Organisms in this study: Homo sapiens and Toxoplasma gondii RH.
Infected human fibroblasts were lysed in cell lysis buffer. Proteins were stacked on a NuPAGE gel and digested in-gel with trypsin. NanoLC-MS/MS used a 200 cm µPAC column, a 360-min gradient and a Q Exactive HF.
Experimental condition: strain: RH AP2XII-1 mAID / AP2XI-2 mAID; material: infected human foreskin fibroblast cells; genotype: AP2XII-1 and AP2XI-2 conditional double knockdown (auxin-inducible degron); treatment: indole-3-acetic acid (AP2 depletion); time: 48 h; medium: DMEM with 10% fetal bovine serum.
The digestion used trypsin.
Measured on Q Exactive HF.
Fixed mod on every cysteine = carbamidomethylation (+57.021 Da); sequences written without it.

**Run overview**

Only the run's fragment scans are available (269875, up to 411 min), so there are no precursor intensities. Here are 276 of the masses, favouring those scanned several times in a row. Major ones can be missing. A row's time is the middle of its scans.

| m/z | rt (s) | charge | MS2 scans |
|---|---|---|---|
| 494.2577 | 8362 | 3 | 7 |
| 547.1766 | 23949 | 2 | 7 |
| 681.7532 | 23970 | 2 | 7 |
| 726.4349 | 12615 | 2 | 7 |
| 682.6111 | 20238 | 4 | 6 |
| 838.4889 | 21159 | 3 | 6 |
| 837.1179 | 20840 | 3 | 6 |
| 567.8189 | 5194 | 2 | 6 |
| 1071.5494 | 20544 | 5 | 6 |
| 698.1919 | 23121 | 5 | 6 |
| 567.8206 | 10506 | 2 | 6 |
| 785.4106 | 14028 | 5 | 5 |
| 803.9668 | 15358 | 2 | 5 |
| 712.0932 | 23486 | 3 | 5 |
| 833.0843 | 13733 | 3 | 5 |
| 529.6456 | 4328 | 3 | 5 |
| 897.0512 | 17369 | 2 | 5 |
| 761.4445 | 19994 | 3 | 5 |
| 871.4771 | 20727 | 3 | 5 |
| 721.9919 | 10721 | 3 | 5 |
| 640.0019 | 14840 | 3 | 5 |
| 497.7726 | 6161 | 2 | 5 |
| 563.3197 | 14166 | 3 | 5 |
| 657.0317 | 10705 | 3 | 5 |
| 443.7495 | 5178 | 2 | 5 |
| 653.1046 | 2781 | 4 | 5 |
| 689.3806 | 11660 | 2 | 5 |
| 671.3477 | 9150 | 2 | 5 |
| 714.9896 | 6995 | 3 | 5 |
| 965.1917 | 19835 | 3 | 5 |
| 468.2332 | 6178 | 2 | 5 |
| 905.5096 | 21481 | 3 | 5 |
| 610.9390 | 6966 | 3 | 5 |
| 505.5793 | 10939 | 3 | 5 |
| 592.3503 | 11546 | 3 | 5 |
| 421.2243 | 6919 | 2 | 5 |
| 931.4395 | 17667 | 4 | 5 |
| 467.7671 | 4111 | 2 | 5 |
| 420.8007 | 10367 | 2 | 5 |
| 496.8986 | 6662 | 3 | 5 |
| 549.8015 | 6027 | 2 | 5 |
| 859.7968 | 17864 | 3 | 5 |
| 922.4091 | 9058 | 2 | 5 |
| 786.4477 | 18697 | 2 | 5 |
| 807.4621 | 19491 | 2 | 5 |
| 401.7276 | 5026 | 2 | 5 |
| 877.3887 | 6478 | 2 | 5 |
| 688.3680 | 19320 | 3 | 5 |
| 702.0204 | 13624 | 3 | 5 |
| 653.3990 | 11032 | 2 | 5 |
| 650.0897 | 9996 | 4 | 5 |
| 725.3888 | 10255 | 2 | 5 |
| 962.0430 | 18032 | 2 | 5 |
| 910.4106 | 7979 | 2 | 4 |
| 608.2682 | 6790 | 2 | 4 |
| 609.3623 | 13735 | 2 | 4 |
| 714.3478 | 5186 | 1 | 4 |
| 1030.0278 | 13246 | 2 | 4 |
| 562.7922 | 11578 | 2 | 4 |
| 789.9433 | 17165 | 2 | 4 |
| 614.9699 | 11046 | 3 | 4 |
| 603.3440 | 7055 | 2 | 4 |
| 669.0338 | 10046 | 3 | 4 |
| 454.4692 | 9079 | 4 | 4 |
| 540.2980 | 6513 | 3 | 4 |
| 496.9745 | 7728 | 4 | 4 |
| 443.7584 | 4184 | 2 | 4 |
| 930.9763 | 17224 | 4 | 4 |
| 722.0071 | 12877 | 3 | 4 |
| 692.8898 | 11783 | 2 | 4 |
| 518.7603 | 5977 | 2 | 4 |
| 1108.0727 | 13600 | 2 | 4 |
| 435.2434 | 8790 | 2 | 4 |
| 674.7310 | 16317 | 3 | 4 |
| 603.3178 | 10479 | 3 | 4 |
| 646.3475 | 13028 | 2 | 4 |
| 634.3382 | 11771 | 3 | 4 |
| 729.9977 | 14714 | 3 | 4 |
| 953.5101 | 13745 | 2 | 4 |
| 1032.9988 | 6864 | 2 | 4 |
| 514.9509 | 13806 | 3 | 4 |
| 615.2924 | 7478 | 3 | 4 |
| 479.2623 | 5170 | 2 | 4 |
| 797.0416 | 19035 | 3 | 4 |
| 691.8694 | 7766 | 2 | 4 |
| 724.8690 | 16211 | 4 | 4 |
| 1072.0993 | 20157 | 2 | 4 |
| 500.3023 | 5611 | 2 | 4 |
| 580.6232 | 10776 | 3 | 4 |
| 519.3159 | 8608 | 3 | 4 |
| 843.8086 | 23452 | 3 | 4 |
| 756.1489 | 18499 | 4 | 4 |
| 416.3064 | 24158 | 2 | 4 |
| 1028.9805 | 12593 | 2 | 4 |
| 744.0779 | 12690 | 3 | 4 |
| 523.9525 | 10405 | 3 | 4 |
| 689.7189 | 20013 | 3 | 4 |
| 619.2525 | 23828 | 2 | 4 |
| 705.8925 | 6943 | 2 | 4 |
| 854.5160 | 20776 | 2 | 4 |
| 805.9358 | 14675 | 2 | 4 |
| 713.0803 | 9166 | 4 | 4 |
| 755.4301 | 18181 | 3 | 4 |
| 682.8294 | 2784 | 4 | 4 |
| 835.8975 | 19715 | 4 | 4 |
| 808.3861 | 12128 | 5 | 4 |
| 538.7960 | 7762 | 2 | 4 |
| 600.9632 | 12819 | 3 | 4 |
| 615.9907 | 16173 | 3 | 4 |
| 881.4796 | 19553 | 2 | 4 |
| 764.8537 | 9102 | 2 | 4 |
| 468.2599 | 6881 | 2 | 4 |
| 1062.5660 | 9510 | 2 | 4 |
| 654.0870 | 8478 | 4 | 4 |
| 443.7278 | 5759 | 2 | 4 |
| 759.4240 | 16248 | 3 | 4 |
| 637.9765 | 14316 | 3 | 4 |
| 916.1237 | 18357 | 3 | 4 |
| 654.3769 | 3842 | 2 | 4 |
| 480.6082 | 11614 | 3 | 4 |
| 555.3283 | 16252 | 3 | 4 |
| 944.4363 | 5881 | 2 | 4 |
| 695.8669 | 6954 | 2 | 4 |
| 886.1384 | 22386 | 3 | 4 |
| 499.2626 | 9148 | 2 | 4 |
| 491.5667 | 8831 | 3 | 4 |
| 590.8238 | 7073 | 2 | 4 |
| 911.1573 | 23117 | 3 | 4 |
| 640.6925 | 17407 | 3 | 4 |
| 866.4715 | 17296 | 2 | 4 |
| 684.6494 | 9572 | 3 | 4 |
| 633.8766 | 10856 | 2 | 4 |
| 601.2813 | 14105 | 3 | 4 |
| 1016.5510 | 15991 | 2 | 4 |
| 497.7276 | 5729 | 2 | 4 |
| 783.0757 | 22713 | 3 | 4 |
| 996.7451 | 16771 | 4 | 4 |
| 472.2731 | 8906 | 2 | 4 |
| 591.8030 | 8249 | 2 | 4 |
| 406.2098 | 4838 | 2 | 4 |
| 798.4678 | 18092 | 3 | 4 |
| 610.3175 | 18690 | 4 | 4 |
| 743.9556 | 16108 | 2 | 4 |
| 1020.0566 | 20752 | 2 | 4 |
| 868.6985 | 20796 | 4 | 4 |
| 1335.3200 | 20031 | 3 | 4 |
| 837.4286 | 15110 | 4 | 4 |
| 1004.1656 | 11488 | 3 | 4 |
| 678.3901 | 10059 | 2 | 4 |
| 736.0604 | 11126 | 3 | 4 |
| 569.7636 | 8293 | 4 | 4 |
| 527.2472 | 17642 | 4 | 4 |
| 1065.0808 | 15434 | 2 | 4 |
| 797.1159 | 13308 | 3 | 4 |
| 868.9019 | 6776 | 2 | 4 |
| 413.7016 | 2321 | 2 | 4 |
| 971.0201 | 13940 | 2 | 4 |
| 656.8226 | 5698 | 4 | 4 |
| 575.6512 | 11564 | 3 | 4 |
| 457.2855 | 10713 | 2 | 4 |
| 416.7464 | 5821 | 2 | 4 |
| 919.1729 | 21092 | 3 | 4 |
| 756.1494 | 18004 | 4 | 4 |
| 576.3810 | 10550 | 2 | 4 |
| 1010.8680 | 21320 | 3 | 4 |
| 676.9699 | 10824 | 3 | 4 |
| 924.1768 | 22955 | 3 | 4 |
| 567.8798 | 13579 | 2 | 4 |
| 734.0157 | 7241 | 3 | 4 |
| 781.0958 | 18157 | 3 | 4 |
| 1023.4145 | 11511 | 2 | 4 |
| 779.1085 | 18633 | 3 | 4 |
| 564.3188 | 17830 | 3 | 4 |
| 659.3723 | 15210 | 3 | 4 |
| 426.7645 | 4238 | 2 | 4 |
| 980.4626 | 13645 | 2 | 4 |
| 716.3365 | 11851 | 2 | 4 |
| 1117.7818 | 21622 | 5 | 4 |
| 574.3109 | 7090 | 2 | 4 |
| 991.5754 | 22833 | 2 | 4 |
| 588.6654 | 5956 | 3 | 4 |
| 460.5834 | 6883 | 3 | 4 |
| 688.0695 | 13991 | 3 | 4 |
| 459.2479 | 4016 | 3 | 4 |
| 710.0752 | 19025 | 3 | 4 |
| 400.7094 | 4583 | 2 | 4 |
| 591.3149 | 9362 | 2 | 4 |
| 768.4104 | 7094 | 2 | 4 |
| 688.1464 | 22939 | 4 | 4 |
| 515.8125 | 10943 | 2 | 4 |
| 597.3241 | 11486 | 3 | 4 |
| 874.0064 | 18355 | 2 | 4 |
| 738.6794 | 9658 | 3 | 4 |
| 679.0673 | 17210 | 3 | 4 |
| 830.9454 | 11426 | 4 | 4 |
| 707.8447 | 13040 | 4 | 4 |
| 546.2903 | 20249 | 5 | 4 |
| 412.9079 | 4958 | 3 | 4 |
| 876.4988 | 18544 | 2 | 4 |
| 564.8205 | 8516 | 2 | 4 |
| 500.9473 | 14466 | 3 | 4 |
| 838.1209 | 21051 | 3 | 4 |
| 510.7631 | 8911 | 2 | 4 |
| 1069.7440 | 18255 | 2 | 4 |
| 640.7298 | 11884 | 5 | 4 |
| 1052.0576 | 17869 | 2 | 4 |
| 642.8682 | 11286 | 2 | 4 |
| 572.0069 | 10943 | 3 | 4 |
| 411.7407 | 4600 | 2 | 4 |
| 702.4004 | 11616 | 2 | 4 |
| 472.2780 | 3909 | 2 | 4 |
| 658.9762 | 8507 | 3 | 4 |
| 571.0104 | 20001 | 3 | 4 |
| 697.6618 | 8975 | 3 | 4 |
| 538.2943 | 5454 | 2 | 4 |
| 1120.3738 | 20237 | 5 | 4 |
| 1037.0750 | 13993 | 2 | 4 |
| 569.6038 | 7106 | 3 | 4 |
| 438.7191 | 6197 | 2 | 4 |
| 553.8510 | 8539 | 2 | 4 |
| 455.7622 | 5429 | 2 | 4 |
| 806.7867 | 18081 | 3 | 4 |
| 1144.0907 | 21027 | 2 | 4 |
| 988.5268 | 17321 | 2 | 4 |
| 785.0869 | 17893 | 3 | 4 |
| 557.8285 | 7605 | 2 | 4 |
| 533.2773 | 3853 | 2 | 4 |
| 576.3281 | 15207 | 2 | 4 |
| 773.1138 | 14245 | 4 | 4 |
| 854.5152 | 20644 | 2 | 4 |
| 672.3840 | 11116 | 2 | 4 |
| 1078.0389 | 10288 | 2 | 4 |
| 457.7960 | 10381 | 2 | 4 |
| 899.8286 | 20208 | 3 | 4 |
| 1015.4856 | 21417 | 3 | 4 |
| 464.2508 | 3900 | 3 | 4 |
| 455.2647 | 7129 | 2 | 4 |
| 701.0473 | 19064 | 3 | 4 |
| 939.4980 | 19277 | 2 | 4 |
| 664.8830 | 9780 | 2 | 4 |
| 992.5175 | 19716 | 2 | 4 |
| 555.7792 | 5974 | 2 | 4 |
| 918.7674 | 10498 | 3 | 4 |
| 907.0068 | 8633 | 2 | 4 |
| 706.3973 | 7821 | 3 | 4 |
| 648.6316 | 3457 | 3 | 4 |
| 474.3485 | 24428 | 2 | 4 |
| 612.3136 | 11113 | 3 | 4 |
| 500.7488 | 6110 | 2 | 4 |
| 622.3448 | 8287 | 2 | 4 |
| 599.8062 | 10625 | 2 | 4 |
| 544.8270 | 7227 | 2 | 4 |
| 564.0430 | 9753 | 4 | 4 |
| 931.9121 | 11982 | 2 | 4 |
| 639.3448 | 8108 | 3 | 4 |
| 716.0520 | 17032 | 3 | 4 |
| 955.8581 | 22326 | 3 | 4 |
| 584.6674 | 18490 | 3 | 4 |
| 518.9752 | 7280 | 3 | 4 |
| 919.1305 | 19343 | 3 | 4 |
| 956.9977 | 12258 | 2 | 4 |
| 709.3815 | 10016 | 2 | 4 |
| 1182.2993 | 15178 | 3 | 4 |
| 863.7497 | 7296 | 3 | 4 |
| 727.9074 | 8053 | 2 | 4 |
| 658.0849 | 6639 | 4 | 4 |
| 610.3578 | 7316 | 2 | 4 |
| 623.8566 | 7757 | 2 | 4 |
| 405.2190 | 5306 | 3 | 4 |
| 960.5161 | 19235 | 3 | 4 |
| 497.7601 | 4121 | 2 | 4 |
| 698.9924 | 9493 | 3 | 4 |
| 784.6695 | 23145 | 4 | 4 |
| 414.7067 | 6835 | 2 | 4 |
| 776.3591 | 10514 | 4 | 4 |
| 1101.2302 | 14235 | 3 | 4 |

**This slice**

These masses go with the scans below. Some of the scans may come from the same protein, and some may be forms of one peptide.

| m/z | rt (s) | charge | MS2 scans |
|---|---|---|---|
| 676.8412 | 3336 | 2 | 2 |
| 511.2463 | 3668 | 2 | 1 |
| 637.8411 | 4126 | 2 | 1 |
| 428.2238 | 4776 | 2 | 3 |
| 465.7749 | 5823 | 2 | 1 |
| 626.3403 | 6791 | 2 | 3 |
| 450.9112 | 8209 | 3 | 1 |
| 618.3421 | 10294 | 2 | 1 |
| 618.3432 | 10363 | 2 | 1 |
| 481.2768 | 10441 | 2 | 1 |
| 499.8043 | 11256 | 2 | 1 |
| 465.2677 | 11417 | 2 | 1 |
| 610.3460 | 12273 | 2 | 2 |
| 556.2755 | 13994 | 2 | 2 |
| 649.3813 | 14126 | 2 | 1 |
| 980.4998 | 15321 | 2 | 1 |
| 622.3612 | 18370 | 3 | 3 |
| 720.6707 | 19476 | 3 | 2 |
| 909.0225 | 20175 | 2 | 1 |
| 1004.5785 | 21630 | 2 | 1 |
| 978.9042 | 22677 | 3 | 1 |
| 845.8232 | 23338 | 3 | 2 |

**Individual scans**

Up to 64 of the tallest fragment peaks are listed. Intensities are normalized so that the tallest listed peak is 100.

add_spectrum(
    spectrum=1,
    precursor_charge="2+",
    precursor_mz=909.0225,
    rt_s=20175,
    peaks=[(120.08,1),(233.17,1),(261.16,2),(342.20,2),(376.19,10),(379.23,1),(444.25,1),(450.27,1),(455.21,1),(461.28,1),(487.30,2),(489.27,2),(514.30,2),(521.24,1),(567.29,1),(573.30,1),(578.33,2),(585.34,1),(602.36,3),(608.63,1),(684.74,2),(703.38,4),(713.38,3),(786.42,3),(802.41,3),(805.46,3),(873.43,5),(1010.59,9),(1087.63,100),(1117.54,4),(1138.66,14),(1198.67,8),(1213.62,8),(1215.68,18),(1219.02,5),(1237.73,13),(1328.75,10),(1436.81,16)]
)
Leading candidate: FLDLLQPQFLSLNLR
Confidence in the match: good, 90%
Lower-ranked matches: nothing close
Fragment annotation:
imm. F 120.08
a2 233.17
b2 261.16
internal-LDL 342.20
b3 376.19
a4 461.28
b4 489.27
y5-NH3 585.34
b5 602.36
b6-NH3 713.38
y9 1087.63
b10 1215.68

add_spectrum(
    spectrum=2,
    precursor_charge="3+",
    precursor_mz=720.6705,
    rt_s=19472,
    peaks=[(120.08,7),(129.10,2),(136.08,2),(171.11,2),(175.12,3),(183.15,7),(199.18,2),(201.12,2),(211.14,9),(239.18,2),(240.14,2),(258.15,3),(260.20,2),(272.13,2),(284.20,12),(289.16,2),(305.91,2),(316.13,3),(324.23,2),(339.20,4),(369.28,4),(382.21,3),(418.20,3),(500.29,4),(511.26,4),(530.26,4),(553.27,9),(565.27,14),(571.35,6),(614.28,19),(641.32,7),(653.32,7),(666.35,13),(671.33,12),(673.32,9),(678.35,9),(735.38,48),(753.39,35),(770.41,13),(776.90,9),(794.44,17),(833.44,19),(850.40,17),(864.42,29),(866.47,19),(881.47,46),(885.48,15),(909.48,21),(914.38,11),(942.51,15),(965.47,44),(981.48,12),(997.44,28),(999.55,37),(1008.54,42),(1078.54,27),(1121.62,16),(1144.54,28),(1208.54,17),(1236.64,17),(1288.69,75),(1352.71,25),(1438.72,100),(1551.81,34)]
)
Leading candidate: CGVSGGSGDEAGNAFFESKRK
Confidence in the match: speculative, 25%
Lower-ranked matches: TTYKTTGTPEESEKTEDSR, speculative, 15%; something else, tentative, 60%
More than one sequence is compatible with the scan.
Fragment annotation, assuming the first:
imm. F 120.08
y1-H2O 129.10
y6 794.44
y16(2+) 850.40
y11-H2O 1236.64
Further peaks fit a co-eluting peptide: AAVDGVSAVVPLLTEGIFENR, charge 3, m/z 719.72; its peaks: y1 175.12, y2 289.16, y3 418.20, y4 565.27, y6 735.38, y7 864.42, y8 965.47, y11 1288.69

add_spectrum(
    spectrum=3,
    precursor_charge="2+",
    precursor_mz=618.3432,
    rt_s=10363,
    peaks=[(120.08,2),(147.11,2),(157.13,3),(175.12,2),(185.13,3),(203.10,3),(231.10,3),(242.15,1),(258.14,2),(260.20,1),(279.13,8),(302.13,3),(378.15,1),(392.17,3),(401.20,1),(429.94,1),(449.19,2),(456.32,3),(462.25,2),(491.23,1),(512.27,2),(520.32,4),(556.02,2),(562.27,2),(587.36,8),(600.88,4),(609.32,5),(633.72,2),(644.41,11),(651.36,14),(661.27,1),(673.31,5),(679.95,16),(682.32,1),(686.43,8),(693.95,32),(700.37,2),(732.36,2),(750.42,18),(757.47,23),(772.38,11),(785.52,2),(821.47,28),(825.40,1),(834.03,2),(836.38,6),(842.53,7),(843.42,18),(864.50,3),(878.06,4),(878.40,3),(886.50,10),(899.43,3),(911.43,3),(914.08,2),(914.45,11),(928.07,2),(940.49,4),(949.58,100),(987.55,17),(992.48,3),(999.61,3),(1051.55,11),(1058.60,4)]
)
Leading candidate: LATEAVMM[+15.9949]ILK
Confidence in the match: good, 90%
Lower-ranked matches: LATEAVM[+15.9949]MILK, speculative, 10%
Same sequence; the site is what is uncertain.
Fragment annotation, assuming the first:
y1 147.11
a2 157.13
b2 185.13
y2 260.20
y4-CH4SO 456.32
y4 520.32
y5-CH4SO 587.36
y5 651.36
y6-CH4SO 686.43
y6 750.42
y7-CH4SO 757.47
y7 821.47
y8-CH4SO 886.50
y9-CH4SO 987.55
y9 1051.55
y10-CH4SO 1058.60

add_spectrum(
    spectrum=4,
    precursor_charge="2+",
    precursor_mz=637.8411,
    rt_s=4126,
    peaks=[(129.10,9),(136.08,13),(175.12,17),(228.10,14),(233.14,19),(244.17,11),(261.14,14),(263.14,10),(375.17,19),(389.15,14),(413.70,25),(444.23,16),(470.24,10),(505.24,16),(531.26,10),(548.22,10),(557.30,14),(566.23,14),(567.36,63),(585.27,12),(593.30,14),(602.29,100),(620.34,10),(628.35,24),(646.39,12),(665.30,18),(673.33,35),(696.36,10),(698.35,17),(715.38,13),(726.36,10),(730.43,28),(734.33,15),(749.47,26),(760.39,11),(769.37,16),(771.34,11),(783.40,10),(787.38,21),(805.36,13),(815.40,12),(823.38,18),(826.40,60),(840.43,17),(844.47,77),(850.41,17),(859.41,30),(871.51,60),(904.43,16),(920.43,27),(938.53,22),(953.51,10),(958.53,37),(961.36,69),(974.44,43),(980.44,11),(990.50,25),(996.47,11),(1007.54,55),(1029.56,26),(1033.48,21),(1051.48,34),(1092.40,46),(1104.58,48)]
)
Leading candidate: SSAASPQFALAPK
Confidence in the match: good, 90%
Lower-ranked matches: nothing close
Fragment annotation:
y1-H2O 129.10
b3-H2O 228.10
y2 244.17
y6 646.39
y9 958.53
y10 1029.56

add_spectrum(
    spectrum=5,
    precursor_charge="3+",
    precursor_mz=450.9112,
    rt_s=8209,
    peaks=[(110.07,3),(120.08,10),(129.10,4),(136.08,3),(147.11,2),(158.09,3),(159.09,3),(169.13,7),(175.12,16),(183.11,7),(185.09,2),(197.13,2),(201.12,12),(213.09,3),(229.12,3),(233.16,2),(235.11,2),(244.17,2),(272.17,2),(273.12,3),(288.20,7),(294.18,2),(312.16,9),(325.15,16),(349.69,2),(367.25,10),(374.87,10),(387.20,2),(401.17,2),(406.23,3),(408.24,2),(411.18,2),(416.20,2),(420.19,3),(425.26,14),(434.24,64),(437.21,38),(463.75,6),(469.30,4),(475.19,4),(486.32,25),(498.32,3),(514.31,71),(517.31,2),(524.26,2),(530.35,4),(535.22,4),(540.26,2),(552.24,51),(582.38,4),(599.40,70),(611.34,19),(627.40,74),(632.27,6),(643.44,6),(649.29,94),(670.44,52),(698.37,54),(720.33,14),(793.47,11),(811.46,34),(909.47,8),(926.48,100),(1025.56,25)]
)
Leading candidate: EVPVDLSWHIR
Confidence in the match: firm, 99%
Lower-ranked matches: nothing close
Fragment annotation:
imm. H 110.07
y1-NH3 158.09
imm. W 159.09
y1 175.12
a2 201.12
b2 229.12
y2 288.20
internal-PVD 312.16
y5(2+) 349.69
y9(3+) 374.87
internal-LSW 387.20
y6(2+) 406.23
y3-NH3 408.24
internal-SWH 411.18
y3 425.26
y7(2+) 463.75
internal-LSWH 524.26
y4 611.34
y5 698.37
y6 811.46
y7-NH3 909.47
y7 926.48
y8 1025.56

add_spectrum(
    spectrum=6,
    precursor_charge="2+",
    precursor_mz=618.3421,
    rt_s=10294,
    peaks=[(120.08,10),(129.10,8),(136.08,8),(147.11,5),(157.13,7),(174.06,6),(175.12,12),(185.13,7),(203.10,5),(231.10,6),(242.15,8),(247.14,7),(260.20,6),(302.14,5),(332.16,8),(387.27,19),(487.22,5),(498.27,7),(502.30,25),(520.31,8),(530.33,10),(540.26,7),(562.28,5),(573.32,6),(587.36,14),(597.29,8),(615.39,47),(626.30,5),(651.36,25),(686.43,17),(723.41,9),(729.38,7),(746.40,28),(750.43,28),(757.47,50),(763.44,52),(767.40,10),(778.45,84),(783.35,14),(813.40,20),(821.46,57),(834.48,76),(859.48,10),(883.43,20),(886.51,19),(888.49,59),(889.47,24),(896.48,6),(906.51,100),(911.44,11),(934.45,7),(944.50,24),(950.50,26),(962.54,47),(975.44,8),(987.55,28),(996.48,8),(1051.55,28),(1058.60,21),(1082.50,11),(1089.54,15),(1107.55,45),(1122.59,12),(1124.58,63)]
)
Same precursor as scan 3. Shared peaks include that scan's b2, y1, y2, y4, y5, y6, y7 and y9.
Leading candidate: LATEAVMM[+15.9949]ILK
Confidence in the match: good, 90%
Lower-ranked matches: LATEAVM[+15.9949]MILK, speculative, 5%
Same sequence; the site is what is uncertain.
Fragment annotation, assuming the first:
y1-H2O 129.10
y1 147.11
a2 157.13
b2 185.13
y2 260.20
y4 520.31
y5-CH4SO 587.36
y5 651.36
y6-CH4SO 686.43
y6 750.43
y7-CH4SO 757.47
y7 821.46
y8-CH4SO 886.51
y8 950.50
y9-CH4SO 987.55
y9 1051.55
y10 1122.59

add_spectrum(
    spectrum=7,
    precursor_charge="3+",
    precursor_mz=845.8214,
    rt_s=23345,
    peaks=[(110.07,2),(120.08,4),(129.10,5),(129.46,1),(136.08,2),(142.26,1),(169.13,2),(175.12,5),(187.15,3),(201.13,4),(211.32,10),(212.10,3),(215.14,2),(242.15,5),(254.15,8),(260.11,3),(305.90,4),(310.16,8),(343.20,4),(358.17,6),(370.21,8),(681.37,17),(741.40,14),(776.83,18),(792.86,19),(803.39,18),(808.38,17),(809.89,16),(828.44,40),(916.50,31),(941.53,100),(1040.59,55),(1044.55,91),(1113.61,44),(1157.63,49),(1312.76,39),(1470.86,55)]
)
Leading candidate: LSAAQLQQLLSASALVLFQHIQR
Confidence in the match: good, 90%
Lower-ranked matches: nothing close
Fragment annotation:
imm. H 110.07
imm. F 120.08
y1 175.12
b2 201.13
b3-H2O 254.15
b4 343.20
internal-SAAQ 358.17
y5 681.37
y6 828.44
y7 941.53
y8 1040.59

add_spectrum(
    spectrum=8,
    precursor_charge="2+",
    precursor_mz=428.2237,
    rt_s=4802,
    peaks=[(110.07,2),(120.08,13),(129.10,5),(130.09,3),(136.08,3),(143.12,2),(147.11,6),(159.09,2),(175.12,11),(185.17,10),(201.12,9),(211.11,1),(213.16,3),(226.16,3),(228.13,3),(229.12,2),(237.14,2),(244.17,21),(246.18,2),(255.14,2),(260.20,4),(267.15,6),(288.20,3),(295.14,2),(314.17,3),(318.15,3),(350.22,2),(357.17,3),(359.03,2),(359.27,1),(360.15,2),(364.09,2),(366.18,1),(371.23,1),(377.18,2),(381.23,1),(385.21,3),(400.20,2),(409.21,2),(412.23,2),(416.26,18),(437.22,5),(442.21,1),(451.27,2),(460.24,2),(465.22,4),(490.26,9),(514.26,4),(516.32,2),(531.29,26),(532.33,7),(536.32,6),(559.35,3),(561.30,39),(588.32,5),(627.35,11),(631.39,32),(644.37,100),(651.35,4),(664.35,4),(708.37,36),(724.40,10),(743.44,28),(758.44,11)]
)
Leading candidate: FFALSDR
Confidence in the match: firm, 98%
Lower-ranked matches: nothing close
Fragment annotation:
imm. F 120.08
y1 175.12
a2 267.15
b2 295.14
y3-NH3 360.15
b3 366.18
y3 377.18
y4 490.26
y5 561.30
y6 708.37

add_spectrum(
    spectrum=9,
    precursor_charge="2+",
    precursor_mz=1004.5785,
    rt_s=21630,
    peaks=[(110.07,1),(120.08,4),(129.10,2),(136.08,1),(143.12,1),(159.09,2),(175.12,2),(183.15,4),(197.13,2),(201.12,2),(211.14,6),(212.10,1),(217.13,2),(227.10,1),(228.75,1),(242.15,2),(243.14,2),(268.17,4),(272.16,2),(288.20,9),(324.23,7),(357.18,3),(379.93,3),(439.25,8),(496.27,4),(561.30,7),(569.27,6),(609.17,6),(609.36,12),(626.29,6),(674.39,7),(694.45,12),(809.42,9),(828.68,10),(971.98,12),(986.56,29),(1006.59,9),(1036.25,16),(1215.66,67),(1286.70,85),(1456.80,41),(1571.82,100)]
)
Leading candidate: LPLLDGLATQAQLLASDLR
Confidence in the match: firm, 99%
Lower-ranked matches: nothing close
Fragment annotation:
y1 175.12
a2 183.15
b2 211.14
internal-QL 242.15
internal-LAS 272.16
y2 288.20
b3 324.23
internal-DGLA 357.18
internal-PLLD 439.25
y5 561.30
b6 609.36
y6 674.39
y9 986.56
y11 1215.66
y12 1286.70
y14 1456.80
y15 1571.82

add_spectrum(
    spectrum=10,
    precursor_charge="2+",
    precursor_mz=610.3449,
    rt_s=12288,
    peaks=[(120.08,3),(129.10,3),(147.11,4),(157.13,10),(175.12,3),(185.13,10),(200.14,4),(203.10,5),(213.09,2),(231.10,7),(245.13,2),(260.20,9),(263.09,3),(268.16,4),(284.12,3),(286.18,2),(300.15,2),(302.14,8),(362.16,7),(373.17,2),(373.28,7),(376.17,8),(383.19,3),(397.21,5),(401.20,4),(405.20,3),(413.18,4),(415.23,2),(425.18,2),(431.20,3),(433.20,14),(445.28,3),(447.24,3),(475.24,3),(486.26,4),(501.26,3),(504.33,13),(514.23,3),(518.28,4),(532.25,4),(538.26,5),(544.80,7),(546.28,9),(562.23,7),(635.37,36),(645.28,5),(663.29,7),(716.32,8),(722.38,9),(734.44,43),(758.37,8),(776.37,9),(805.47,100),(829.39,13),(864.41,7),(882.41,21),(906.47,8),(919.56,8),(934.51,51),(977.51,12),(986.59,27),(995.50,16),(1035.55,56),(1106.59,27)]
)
Relative to scan 6, this peptide measures about 15.99 Da lighter. Shared peaks include scan 6's b2, y1 and y2. Moved by the same mass: scan 6's y4 to 504.33, y5 to 635.37, y6 to 734.44, y7 to 805.47, y8 to 934.51.
Leading candidate: LATEAVMMILK
Confidence in the match: firm, 99%
Lower-ranked matches: nothing close
Fragment annotation:
y1-H2O 129.10
y1 147.11
a2 157.13
b2 185.13
internal-TE-CO 203.10
internal-TE-H2O 213.09
internal-TE 231.10
internal-MI 245.13
y2 260.20
internal-MM 263.09
b3-H2O 268.16
b3 286.18
internal-EAV 300.15
internal-VMM 362.16
internal-ATEA 373.17
y3 373.28
internal-MMI 376.17
b4-H2O 397.21
internal-TEAV 401.20
internal-EAVM 431.20
internal-AVMM 433.20
internal-VMMI 475.24
b5 486.26
y4 504.33
y9(2+) 518.28
y10-H2O(2+) 544.80
y5 635.37
y6 734.44
y7 805.47
b8-H2O 829.39
y8 934.51
y9 1035.55
y10 1106.59

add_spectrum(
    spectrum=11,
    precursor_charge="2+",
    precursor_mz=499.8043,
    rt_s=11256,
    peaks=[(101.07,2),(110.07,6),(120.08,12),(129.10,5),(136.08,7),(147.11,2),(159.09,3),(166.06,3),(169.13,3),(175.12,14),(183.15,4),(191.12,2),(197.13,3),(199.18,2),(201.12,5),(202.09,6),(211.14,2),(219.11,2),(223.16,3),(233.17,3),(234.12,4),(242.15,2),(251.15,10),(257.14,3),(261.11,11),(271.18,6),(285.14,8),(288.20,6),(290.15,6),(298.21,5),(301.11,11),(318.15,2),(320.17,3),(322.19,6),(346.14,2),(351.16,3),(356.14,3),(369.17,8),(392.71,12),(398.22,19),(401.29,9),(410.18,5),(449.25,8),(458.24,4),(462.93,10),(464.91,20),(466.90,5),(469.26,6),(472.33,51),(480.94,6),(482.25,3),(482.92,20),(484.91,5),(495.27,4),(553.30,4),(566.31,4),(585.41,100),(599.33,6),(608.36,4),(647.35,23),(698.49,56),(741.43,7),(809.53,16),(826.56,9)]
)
Leading candidate: GDQLLALLR
Confidence in the match: firm, 99%
Lower-ranked matches: nothing close
Fragment annotation:
imm. Q 101.07
y1 175.12
internal-QL 242.15
y2-NH3 271.18
y2 288.20
internal-LLA 298.21
b3 301.11
y3 401.29
y4 472.33
y5 585.41
y6 698.49
y7-NH3 809.53
y7 826.56

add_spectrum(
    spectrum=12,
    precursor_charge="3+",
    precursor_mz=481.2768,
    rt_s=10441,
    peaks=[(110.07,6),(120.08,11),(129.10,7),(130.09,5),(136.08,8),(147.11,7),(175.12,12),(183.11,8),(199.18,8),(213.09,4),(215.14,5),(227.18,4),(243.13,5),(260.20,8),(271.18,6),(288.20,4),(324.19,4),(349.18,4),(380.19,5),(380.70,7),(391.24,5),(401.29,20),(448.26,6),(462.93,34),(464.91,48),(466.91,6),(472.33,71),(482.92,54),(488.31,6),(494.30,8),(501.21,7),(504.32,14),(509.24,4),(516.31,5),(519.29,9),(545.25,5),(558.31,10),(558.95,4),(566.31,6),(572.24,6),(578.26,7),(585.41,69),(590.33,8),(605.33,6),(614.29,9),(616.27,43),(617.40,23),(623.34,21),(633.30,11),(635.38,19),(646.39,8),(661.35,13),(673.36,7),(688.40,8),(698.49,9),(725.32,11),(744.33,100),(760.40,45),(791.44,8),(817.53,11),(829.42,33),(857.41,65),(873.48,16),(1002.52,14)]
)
Relative to scan 11, this peptide measures about 443.21 Da heavier. Shared peaks include that scan's y1, y2, y3, y4 and y5. Moved by the same mass: scan 11's b3 to 744.33 (b7 here).
Leading candidate: ATDRGDQLLALLR
Confidence in the match: firm, 99%
Lower-ranked matches: nothing close
Fragment annotation:
y1 175.12
y2-NH3 271.18
y2 288.20
y3 401.29
y4 472.33
y5 585.41
b6 616.27
b7 744.33
a8 829.42
b8 857.41

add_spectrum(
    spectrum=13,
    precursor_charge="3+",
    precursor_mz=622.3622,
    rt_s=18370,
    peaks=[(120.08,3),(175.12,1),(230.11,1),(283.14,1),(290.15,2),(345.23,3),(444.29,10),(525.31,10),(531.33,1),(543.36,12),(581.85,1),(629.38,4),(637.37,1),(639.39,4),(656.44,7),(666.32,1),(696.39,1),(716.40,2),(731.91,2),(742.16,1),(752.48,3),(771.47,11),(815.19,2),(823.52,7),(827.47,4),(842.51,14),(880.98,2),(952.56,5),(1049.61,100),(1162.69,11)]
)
Leading candidate: AAFLATQLPEALLHLTR
Confidence in the match: firm, 99%
Lower-ranked matches: nothing close
Fragment annotation:
imm. F 120.08
y1 175.12
internal-TQ 230.11
b3 290.15
y9(2+) 525.31
y10(2+) 581.85
y11-NH3(2+) 637.37
y5 639.39
y12(2+) 696.39
y13(2+) 731.91
y6 752.48
y7 823.52
y8 952.56
y9 1049.61
y10 1162.69

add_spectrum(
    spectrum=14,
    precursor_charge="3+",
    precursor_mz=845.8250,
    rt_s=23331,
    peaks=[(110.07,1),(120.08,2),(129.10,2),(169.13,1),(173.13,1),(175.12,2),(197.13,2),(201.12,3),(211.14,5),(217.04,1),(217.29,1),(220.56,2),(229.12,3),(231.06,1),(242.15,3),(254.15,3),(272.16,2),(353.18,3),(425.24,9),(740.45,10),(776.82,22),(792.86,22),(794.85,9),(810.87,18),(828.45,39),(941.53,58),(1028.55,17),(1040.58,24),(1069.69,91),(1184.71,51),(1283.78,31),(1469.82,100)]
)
The same precursor as scan 7 and at about the same time. Recurring here: that scan's b2, y1, y6 and y7.
Leading candidate: LSAAQLQQLLSASALVLFQHIQR
Confidence in the match: good, 90%
Lower-ranked matches: nothing close
Fragment annotation:
imm. H 110.07
imm. F 120.08
a2 173.13
y1 175.12
b2 201.12
internal-QL 242.15
b3-H2O 254.15
b3 272.16
y6 828.45
y7 941.53
y13 1469.82

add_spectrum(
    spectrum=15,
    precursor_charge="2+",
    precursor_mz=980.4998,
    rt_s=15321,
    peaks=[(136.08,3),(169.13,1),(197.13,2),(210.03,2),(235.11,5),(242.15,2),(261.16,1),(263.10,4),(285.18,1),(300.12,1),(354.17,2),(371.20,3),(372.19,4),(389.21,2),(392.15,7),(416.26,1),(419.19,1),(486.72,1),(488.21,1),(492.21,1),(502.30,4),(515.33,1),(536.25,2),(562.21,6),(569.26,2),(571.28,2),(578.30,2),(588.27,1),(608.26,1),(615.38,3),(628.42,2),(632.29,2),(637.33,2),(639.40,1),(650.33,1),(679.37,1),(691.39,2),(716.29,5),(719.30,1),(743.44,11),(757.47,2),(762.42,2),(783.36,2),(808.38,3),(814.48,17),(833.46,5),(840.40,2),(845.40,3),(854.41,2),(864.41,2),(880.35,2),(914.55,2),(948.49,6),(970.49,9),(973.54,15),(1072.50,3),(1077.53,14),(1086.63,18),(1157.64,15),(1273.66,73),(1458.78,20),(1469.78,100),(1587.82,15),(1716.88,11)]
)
Leading candidate: DFEVPVPVEDAALANFAR
Confidence in the match: firm, 99%
Lower-ranked matches: nothing close
Fragment annotation:
internal-VP-CO 169.13
internal-VP 197.13
a2 235.11
b2 263.10
b3 392.15
y5 578.30
b5 588.27
y12(2+) 637.33
y6 691.39
y7 762.42
y8 833.46
y9 948.49
y10 1077.53
y12 1273.66
y14 1469.78
Further peaks fit a co-eluting peptide: QLEESVDALSEELVQLR, charge 2, m/z 979.51; its peaks: b2 242.15, y3 416.26, y4 515.33, y8 973.54, y13 1458.78, y14 1587.82, y15 1716.88

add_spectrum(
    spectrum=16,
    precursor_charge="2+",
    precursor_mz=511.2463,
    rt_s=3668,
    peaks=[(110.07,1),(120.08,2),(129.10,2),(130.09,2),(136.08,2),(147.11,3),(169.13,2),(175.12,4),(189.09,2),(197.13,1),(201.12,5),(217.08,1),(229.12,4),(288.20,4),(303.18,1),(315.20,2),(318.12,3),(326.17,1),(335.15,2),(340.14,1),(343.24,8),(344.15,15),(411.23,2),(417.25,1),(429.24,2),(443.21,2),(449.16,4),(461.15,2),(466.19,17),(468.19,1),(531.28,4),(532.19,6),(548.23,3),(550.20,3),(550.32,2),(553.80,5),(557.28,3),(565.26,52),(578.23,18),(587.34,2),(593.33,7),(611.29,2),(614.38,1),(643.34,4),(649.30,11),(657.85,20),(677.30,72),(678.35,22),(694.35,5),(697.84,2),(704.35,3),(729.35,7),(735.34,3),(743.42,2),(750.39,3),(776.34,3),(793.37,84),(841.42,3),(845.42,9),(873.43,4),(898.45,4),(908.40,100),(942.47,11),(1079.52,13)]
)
Leading candidate: IDDIVMCR
Confidence in the match: firm, 99%
Lower-ranked matches: nothing close
Fragment annotation:
y1 175.12
a2 201.12
b2 229.12
y2-NH3 318.12
y2 335.15
b3 344.15
internal-DDIV 443.21
y3-NH3 449.16
y3 466.19
y4-NH3 548.23
y4 565.26
y6-NH3 776.34
y6 793.37
y7 908.40

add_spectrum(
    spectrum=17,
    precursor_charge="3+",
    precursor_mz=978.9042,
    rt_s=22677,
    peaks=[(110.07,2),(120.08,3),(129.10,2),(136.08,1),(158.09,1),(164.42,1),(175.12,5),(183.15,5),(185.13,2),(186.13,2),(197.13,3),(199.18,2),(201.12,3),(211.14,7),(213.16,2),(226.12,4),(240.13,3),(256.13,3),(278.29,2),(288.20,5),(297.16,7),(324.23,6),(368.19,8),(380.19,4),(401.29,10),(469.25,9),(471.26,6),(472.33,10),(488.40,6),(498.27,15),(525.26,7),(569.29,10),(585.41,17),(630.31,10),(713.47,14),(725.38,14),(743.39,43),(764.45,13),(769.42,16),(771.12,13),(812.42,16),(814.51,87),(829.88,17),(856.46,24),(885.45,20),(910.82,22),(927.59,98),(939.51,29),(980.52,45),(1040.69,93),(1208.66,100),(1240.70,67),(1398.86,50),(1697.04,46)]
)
Leading candidate: LGGVSTDLPVSITPQAASSLLLTQLALIR
Confidence in the match: firm, 99%
Lower-ranked matches: nothing close
Fragment annotation:
y1-NH3 158.09
y1 175.12
internal-LP-CO 183.15
internal-LA 185.13
internal-PV 197.13
internal-SI 201.12
internal-LP 211.14
internal-PQ 226.12
y2 288.20
internal-PQA 297.16
internal-PQAA 368.19
y3 401.29
y4 472.33
y5 585.41
b7 630.31
y6 713.47
b8-H2O 725.38
b8 743.39
y7 814.51
y8 927.59
b10 939.51
y9 1040.69
b13 1240.70
y13 1398.86

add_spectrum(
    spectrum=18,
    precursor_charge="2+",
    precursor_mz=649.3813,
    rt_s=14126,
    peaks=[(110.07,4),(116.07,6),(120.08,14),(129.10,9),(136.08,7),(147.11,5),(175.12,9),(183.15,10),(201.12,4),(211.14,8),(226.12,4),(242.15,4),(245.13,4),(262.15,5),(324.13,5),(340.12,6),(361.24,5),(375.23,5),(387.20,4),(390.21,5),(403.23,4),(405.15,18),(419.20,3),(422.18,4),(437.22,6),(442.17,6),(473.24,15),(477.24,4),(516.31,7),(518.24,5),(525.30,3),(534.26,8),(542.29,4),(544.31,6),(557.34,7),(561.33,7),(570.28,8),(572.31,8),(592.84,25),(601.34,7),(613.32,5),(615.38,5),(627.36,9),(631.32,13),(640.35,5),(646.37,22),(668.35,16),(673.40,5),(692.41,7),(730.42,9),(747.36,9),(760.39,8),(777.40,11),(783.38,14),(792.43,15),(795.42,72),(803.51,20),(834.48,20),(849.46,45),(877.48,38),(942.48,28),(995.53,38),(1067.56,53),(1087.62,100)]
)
Leading candidate: LPPLFDVLQQK
Confidence in the match: firm, 99%
Lower-ranked matches: nothing close
Fragment annotation:
imm. F 120.08
y1-H2O 129.10
y1 147.11
a2 183.15
b2 211.14
y3 403.23
internal-PLFD 473.24
y4 516.31
y9(2+) 544.31
internal-PLFDV 572.31
y10(2+) 592.84
y5 615.38
y6 730.42
y7 877.48
y9 1087.62

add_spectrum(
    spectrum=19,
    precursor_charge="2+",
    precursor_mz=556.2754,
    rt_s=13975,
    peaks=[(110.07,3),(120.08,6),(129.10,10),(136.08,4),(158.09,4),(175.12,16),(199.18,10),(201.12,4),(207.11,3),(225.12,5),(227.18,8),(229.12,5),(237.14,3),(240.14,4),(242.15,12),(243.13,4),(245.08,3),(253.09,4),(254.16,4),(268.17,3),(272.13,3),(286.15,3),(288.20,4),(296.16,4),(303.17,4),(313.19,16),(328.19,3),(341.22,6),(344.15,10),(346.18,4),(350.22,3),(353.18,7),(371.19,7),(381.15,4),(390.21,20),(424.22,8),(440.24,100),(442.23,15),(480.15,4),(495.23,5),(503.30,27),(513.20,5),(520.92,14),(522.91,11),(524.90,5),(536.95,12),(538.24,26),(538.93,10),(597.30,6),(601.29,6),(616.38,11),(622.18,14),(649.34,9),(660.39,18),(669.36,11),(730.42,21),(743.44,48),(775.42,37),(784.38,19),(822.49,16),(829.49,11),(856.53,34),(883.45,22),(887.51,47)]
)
Leading candidate: unknown

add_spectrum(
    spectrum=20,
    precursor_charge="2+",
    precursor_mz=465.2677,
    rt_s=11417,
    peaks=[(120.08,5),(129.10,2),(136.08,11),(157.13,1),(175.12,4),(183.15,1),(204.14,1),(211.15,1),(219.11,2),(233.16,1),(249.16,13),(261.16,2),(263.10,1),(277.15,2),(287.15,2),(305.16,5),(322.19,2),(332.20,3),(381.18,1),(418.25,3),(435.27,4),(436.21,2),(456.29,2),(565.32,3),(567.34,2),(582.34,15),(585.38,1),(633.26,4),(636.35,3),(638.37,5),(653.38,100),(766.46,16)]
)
Leading candidate: YIAFLFR
Confidence in the match: firm, 99%
Lower-ranked matches: nothing close
Fragment annotation:
imm. F 120.08
imm. Y 136.08
y1 175.12
internal-AF 219.11
internal-FL-CO 233.16
a2 249.16
internal-FL 261.16
b2 277.15
y2-NH3 305.16
y2 322.19
internal-IAF 332.20
y3-NH3 418.25
y3 435.27
y4-NH3 565.32
y4 582.34
y5-NH3 636.35
y5 653.38
y6 766.46

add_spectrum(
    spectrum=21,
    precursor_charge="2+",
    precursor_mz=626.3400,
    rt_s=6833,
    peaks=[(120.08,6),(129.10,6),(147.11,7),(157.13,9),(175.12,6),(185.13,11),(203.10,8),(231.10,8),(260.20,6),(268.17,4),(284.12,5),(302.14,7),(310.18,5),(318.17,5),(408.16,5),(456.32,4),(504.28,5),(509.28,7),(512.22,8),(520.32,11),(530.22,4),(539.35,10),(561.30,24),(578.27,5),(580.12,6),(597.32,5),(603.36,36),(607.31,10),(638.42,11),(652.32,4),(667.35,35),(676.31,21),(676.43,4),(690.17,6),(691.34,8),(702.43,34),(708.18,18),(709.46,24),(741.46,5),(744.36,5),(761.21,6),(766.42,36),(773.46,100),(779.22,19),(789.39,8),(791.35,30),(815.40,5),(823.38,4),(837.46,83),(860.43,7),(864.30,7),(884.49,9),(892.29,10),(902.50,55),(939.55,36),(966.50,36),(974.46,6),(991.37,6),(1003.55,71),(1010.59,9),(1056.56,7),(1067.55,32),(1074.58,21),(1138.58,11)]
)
Relative to scan 3, the neutral mass is about 15.99 Da heavier. Recurring here: that scan's b2, y1, y2 and y4. Shifted by that mass: scan 3's y5 to 667.35, y6 to 766.42, y7 to 837.46, y9 to 1067.55.
Leading candidate: LATEAVM[+15.9949]M[+15.9949]ILK
Confidence in the match: firm, 99%
Lower-ranked matches: nothing close
Fragment annotation:
y1-H2O 129.10
y1 147.11
a2 157.13
b2 185.13
y2 260.20
b3-H2O 268.17
internal-ATE-H2O 284.12
internal-ATE 302.14
internal-M[+15.9949]M[+15.9949]I 408.16
y4-CH4SO 456.32
y4 520.32
y5-CH4SO 603.36
y5 667.35
y6-CH4SO 702.43
y6 766.42
y7-CH4SO 773.46
b8-CH4SO 815.40
y7 837.46
y8-CH4SO 902.50
y8 966.50
y9-CH4SO 1003.55
y9 1067.55
y10 1138.58

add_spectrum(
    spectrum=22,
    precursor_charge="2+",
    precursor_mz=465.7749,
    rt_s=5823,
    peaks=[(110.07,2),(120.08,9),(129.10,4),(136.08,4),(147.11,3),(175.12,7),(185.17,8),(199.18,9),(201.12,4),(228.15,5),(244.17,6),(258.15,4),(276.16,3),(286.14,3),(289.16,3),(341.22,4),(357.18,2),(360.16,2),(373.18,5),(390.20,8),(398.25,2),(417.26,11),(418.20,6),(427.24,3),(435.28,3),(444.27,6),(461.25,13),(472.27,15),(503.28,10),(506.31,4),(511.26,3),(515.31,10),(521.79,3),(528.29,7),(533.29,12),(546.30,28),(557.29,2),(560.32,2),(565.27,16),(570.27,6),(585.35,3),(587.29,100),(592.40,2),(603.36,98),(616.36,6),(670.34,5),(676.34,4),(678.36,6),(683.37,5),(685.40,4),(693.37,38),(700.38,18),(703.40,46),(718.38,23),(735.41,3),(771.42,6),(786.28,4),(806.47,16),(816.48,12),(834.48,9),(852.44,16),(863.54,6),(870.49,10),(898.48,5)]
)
Leading candidate: IVDPAFLR
Confidence in the match: firm, 99%
Lower-ranked matches: nothing close
Fragment annotation:
imm. F 120.08
y1 175.12
a2 185.17
y3 435.28
y4 506.31
y5 603.36
y6-H2O 700.38
y6 718.38
Further peaks fit a co-eluting peptide: RAPFDLFENRK, charge 3, m/z 464.92; its peaks: y1 147.11, b2 228.15, y3 417.26, b4 472.27, y4 546.30, b5 587.29, y5 693.37

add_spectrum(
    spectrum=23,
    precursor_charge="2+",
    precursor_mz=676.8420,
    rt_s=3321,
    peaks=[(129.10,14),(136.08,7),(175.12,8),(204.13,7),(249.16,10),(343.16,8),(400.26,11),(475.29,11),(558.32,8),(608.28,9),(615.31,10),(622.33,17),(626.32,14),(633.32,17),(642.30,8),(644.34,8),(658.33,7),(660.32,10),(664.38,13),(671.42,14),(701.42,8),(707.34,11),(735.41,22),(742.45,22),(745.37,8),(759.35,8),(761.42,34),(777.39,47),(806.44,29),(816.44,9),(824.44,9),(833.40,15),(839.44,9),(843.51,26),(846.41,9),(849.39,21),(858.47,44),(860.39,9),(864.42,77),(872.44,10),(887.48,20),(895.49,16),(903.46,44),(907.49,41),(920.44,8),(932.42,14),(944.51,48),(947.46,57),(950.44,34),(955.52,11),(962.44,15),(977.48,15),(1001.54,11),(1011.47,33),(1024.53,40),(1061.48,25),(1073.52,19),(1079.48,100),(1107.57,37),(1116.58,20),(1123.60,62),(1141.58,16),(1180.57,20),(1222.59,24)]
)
Leading candidate: ATDGTTALM[+15.9949]TAVGK
Confidence in the match: good, 90%
Lower-ranked matches: nothing close
Fragment annotation:
y1-H2O 129.10
y2 204.13
y5 475.29
y6-CH4SO 558.32
y6 622.33
y7 735.41
y8-CH4SO 742.45
y8 806.44
b9-H2O 860.39
y9 907.49
y12 1180.57
Further peaks fit a co-eluting peptide: CSYGADSTLGPVK, charge 2, m/z 677.82; its peaks: y4 400.26, y7 701.42, y9 887.48, y10 944.51, y11 1107.57

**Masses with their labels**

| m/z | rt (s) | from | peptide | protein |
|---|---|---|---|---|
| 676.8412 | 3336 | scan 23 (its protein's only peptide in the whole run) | ATDGTTALM[+15.9949]TAVGK | Ankyrin repeat-containing protein (B9PKE3) (rests on one peptide) |
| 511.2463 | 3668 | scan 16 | IDDIVMCR | T-complex protein 1 subunit delta (A0A7J6K5G8) |
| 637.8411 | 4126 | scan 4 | SSAASPQFALAPK | Uncharacterized protein (V5BMY4) |
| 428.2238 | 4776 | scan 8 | FFALSDR | Uncharacterized protein (V5BMY4) |
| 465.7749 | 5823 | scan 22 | IVDPAFLR | Uncharacterized protein (V5BMY4) |
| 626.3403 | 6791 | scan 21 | LATEAVM[+15.9949]M[+15.9949]ILK | T-complex protein 1 subunit delta (A0A7J6K5G8) |
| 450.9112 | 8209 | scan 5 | EVPVDLSWHIR | Putative acyltransferase, WS/DGAT/MGAT protein (B9QC07) |
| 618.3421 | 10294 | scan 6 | LATEAVMM[+15.9949]ILK (site uncertain) | T-complex protein 1 subunit delta (A0A7J6K5G8) |
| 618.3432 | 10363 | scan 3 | LATEAVMM[+15.9949]ILK (site uncertain) | T-complex protein 1 subunit delta (A0A7J6K5G8) |
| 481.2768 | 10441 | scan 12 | ATDRGDQLLALLR | Uncharacterized protein (V5BMY4) |
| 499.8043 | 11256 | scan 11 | GDQLLALLR | Uncharacterized protein (V5BMY4) |
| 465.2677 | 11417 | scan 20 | YIAFLFR | Uncharacterized protein (V5BMY4) |
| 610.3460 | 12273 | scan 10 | LATEAVMMILK | T-complex protein 1 subunit delta (A0A7J6K5G8) |
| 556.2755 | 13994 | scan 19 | unknown | - |
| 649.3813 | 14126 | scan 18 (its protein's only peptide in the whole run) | LPPLFDVLQQK | MED6 (rests on one peptide) |
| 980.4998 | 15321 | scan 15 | DFEVPVPVEDAALANFAR | Putative acyltransferase, WS/DGAT/MGAT protein (B9QC07) |
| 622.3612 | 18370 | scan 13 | AAFLATQLPEALLHLTR | Uncharacterized protein (V5BMY4) |
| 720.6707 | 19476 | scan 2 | CGVSGGSGDEAGNAFFESKRK (only a guess) | - |
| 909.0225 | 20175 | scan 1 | FLDLLQPQFLSLNLR | Uncharacterized protein (V5BMY4) |
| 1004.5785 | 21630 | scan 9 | LPLLDGLATQAQLLASDLR | Uncharacterized protein (V5BMY4) |
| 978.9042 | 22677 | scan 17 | LGGVSTDLPVSITPQAASSLLLTQLALIR | Uncharacterized protein (V5BMY4) |
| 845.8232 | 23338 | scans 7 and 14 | LSAAQLQQLLSASALVLFQHIQR | Uncharacterized protein (V5BMY4) |

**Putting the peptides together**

- Scans 1, 4, 7, 8, 9, 11, 12, 13, 14, 17, 20 and 22: 11 peptides of Uncharacterized protein (BN1205_015275, V5BMY4, Toxoplasma gondii). These scans cover residues 232-239, 245-251, 346-364, 381-387, 453-465, 492-508, 533-555, 580-594, 616-628 and 754-782 of its 801 residues.
- Scans 3, 6, 10, 16 and 21: 2 peptides of T-complex protein 1 subunit delta (TGRH88_078930, A0A7J6K5G8, Toxoplasma gondii). These scans cover residues 524-542 of its 542 residues.
- Scans 5 and 15: 2 peptides of Putative acyltransferase, WS/DGAT/MGAT protein (BN1205_078180, B9QC07, Toxoplasma gondii). These scans cover residues 190-200 and 651-668 of its 670 residues.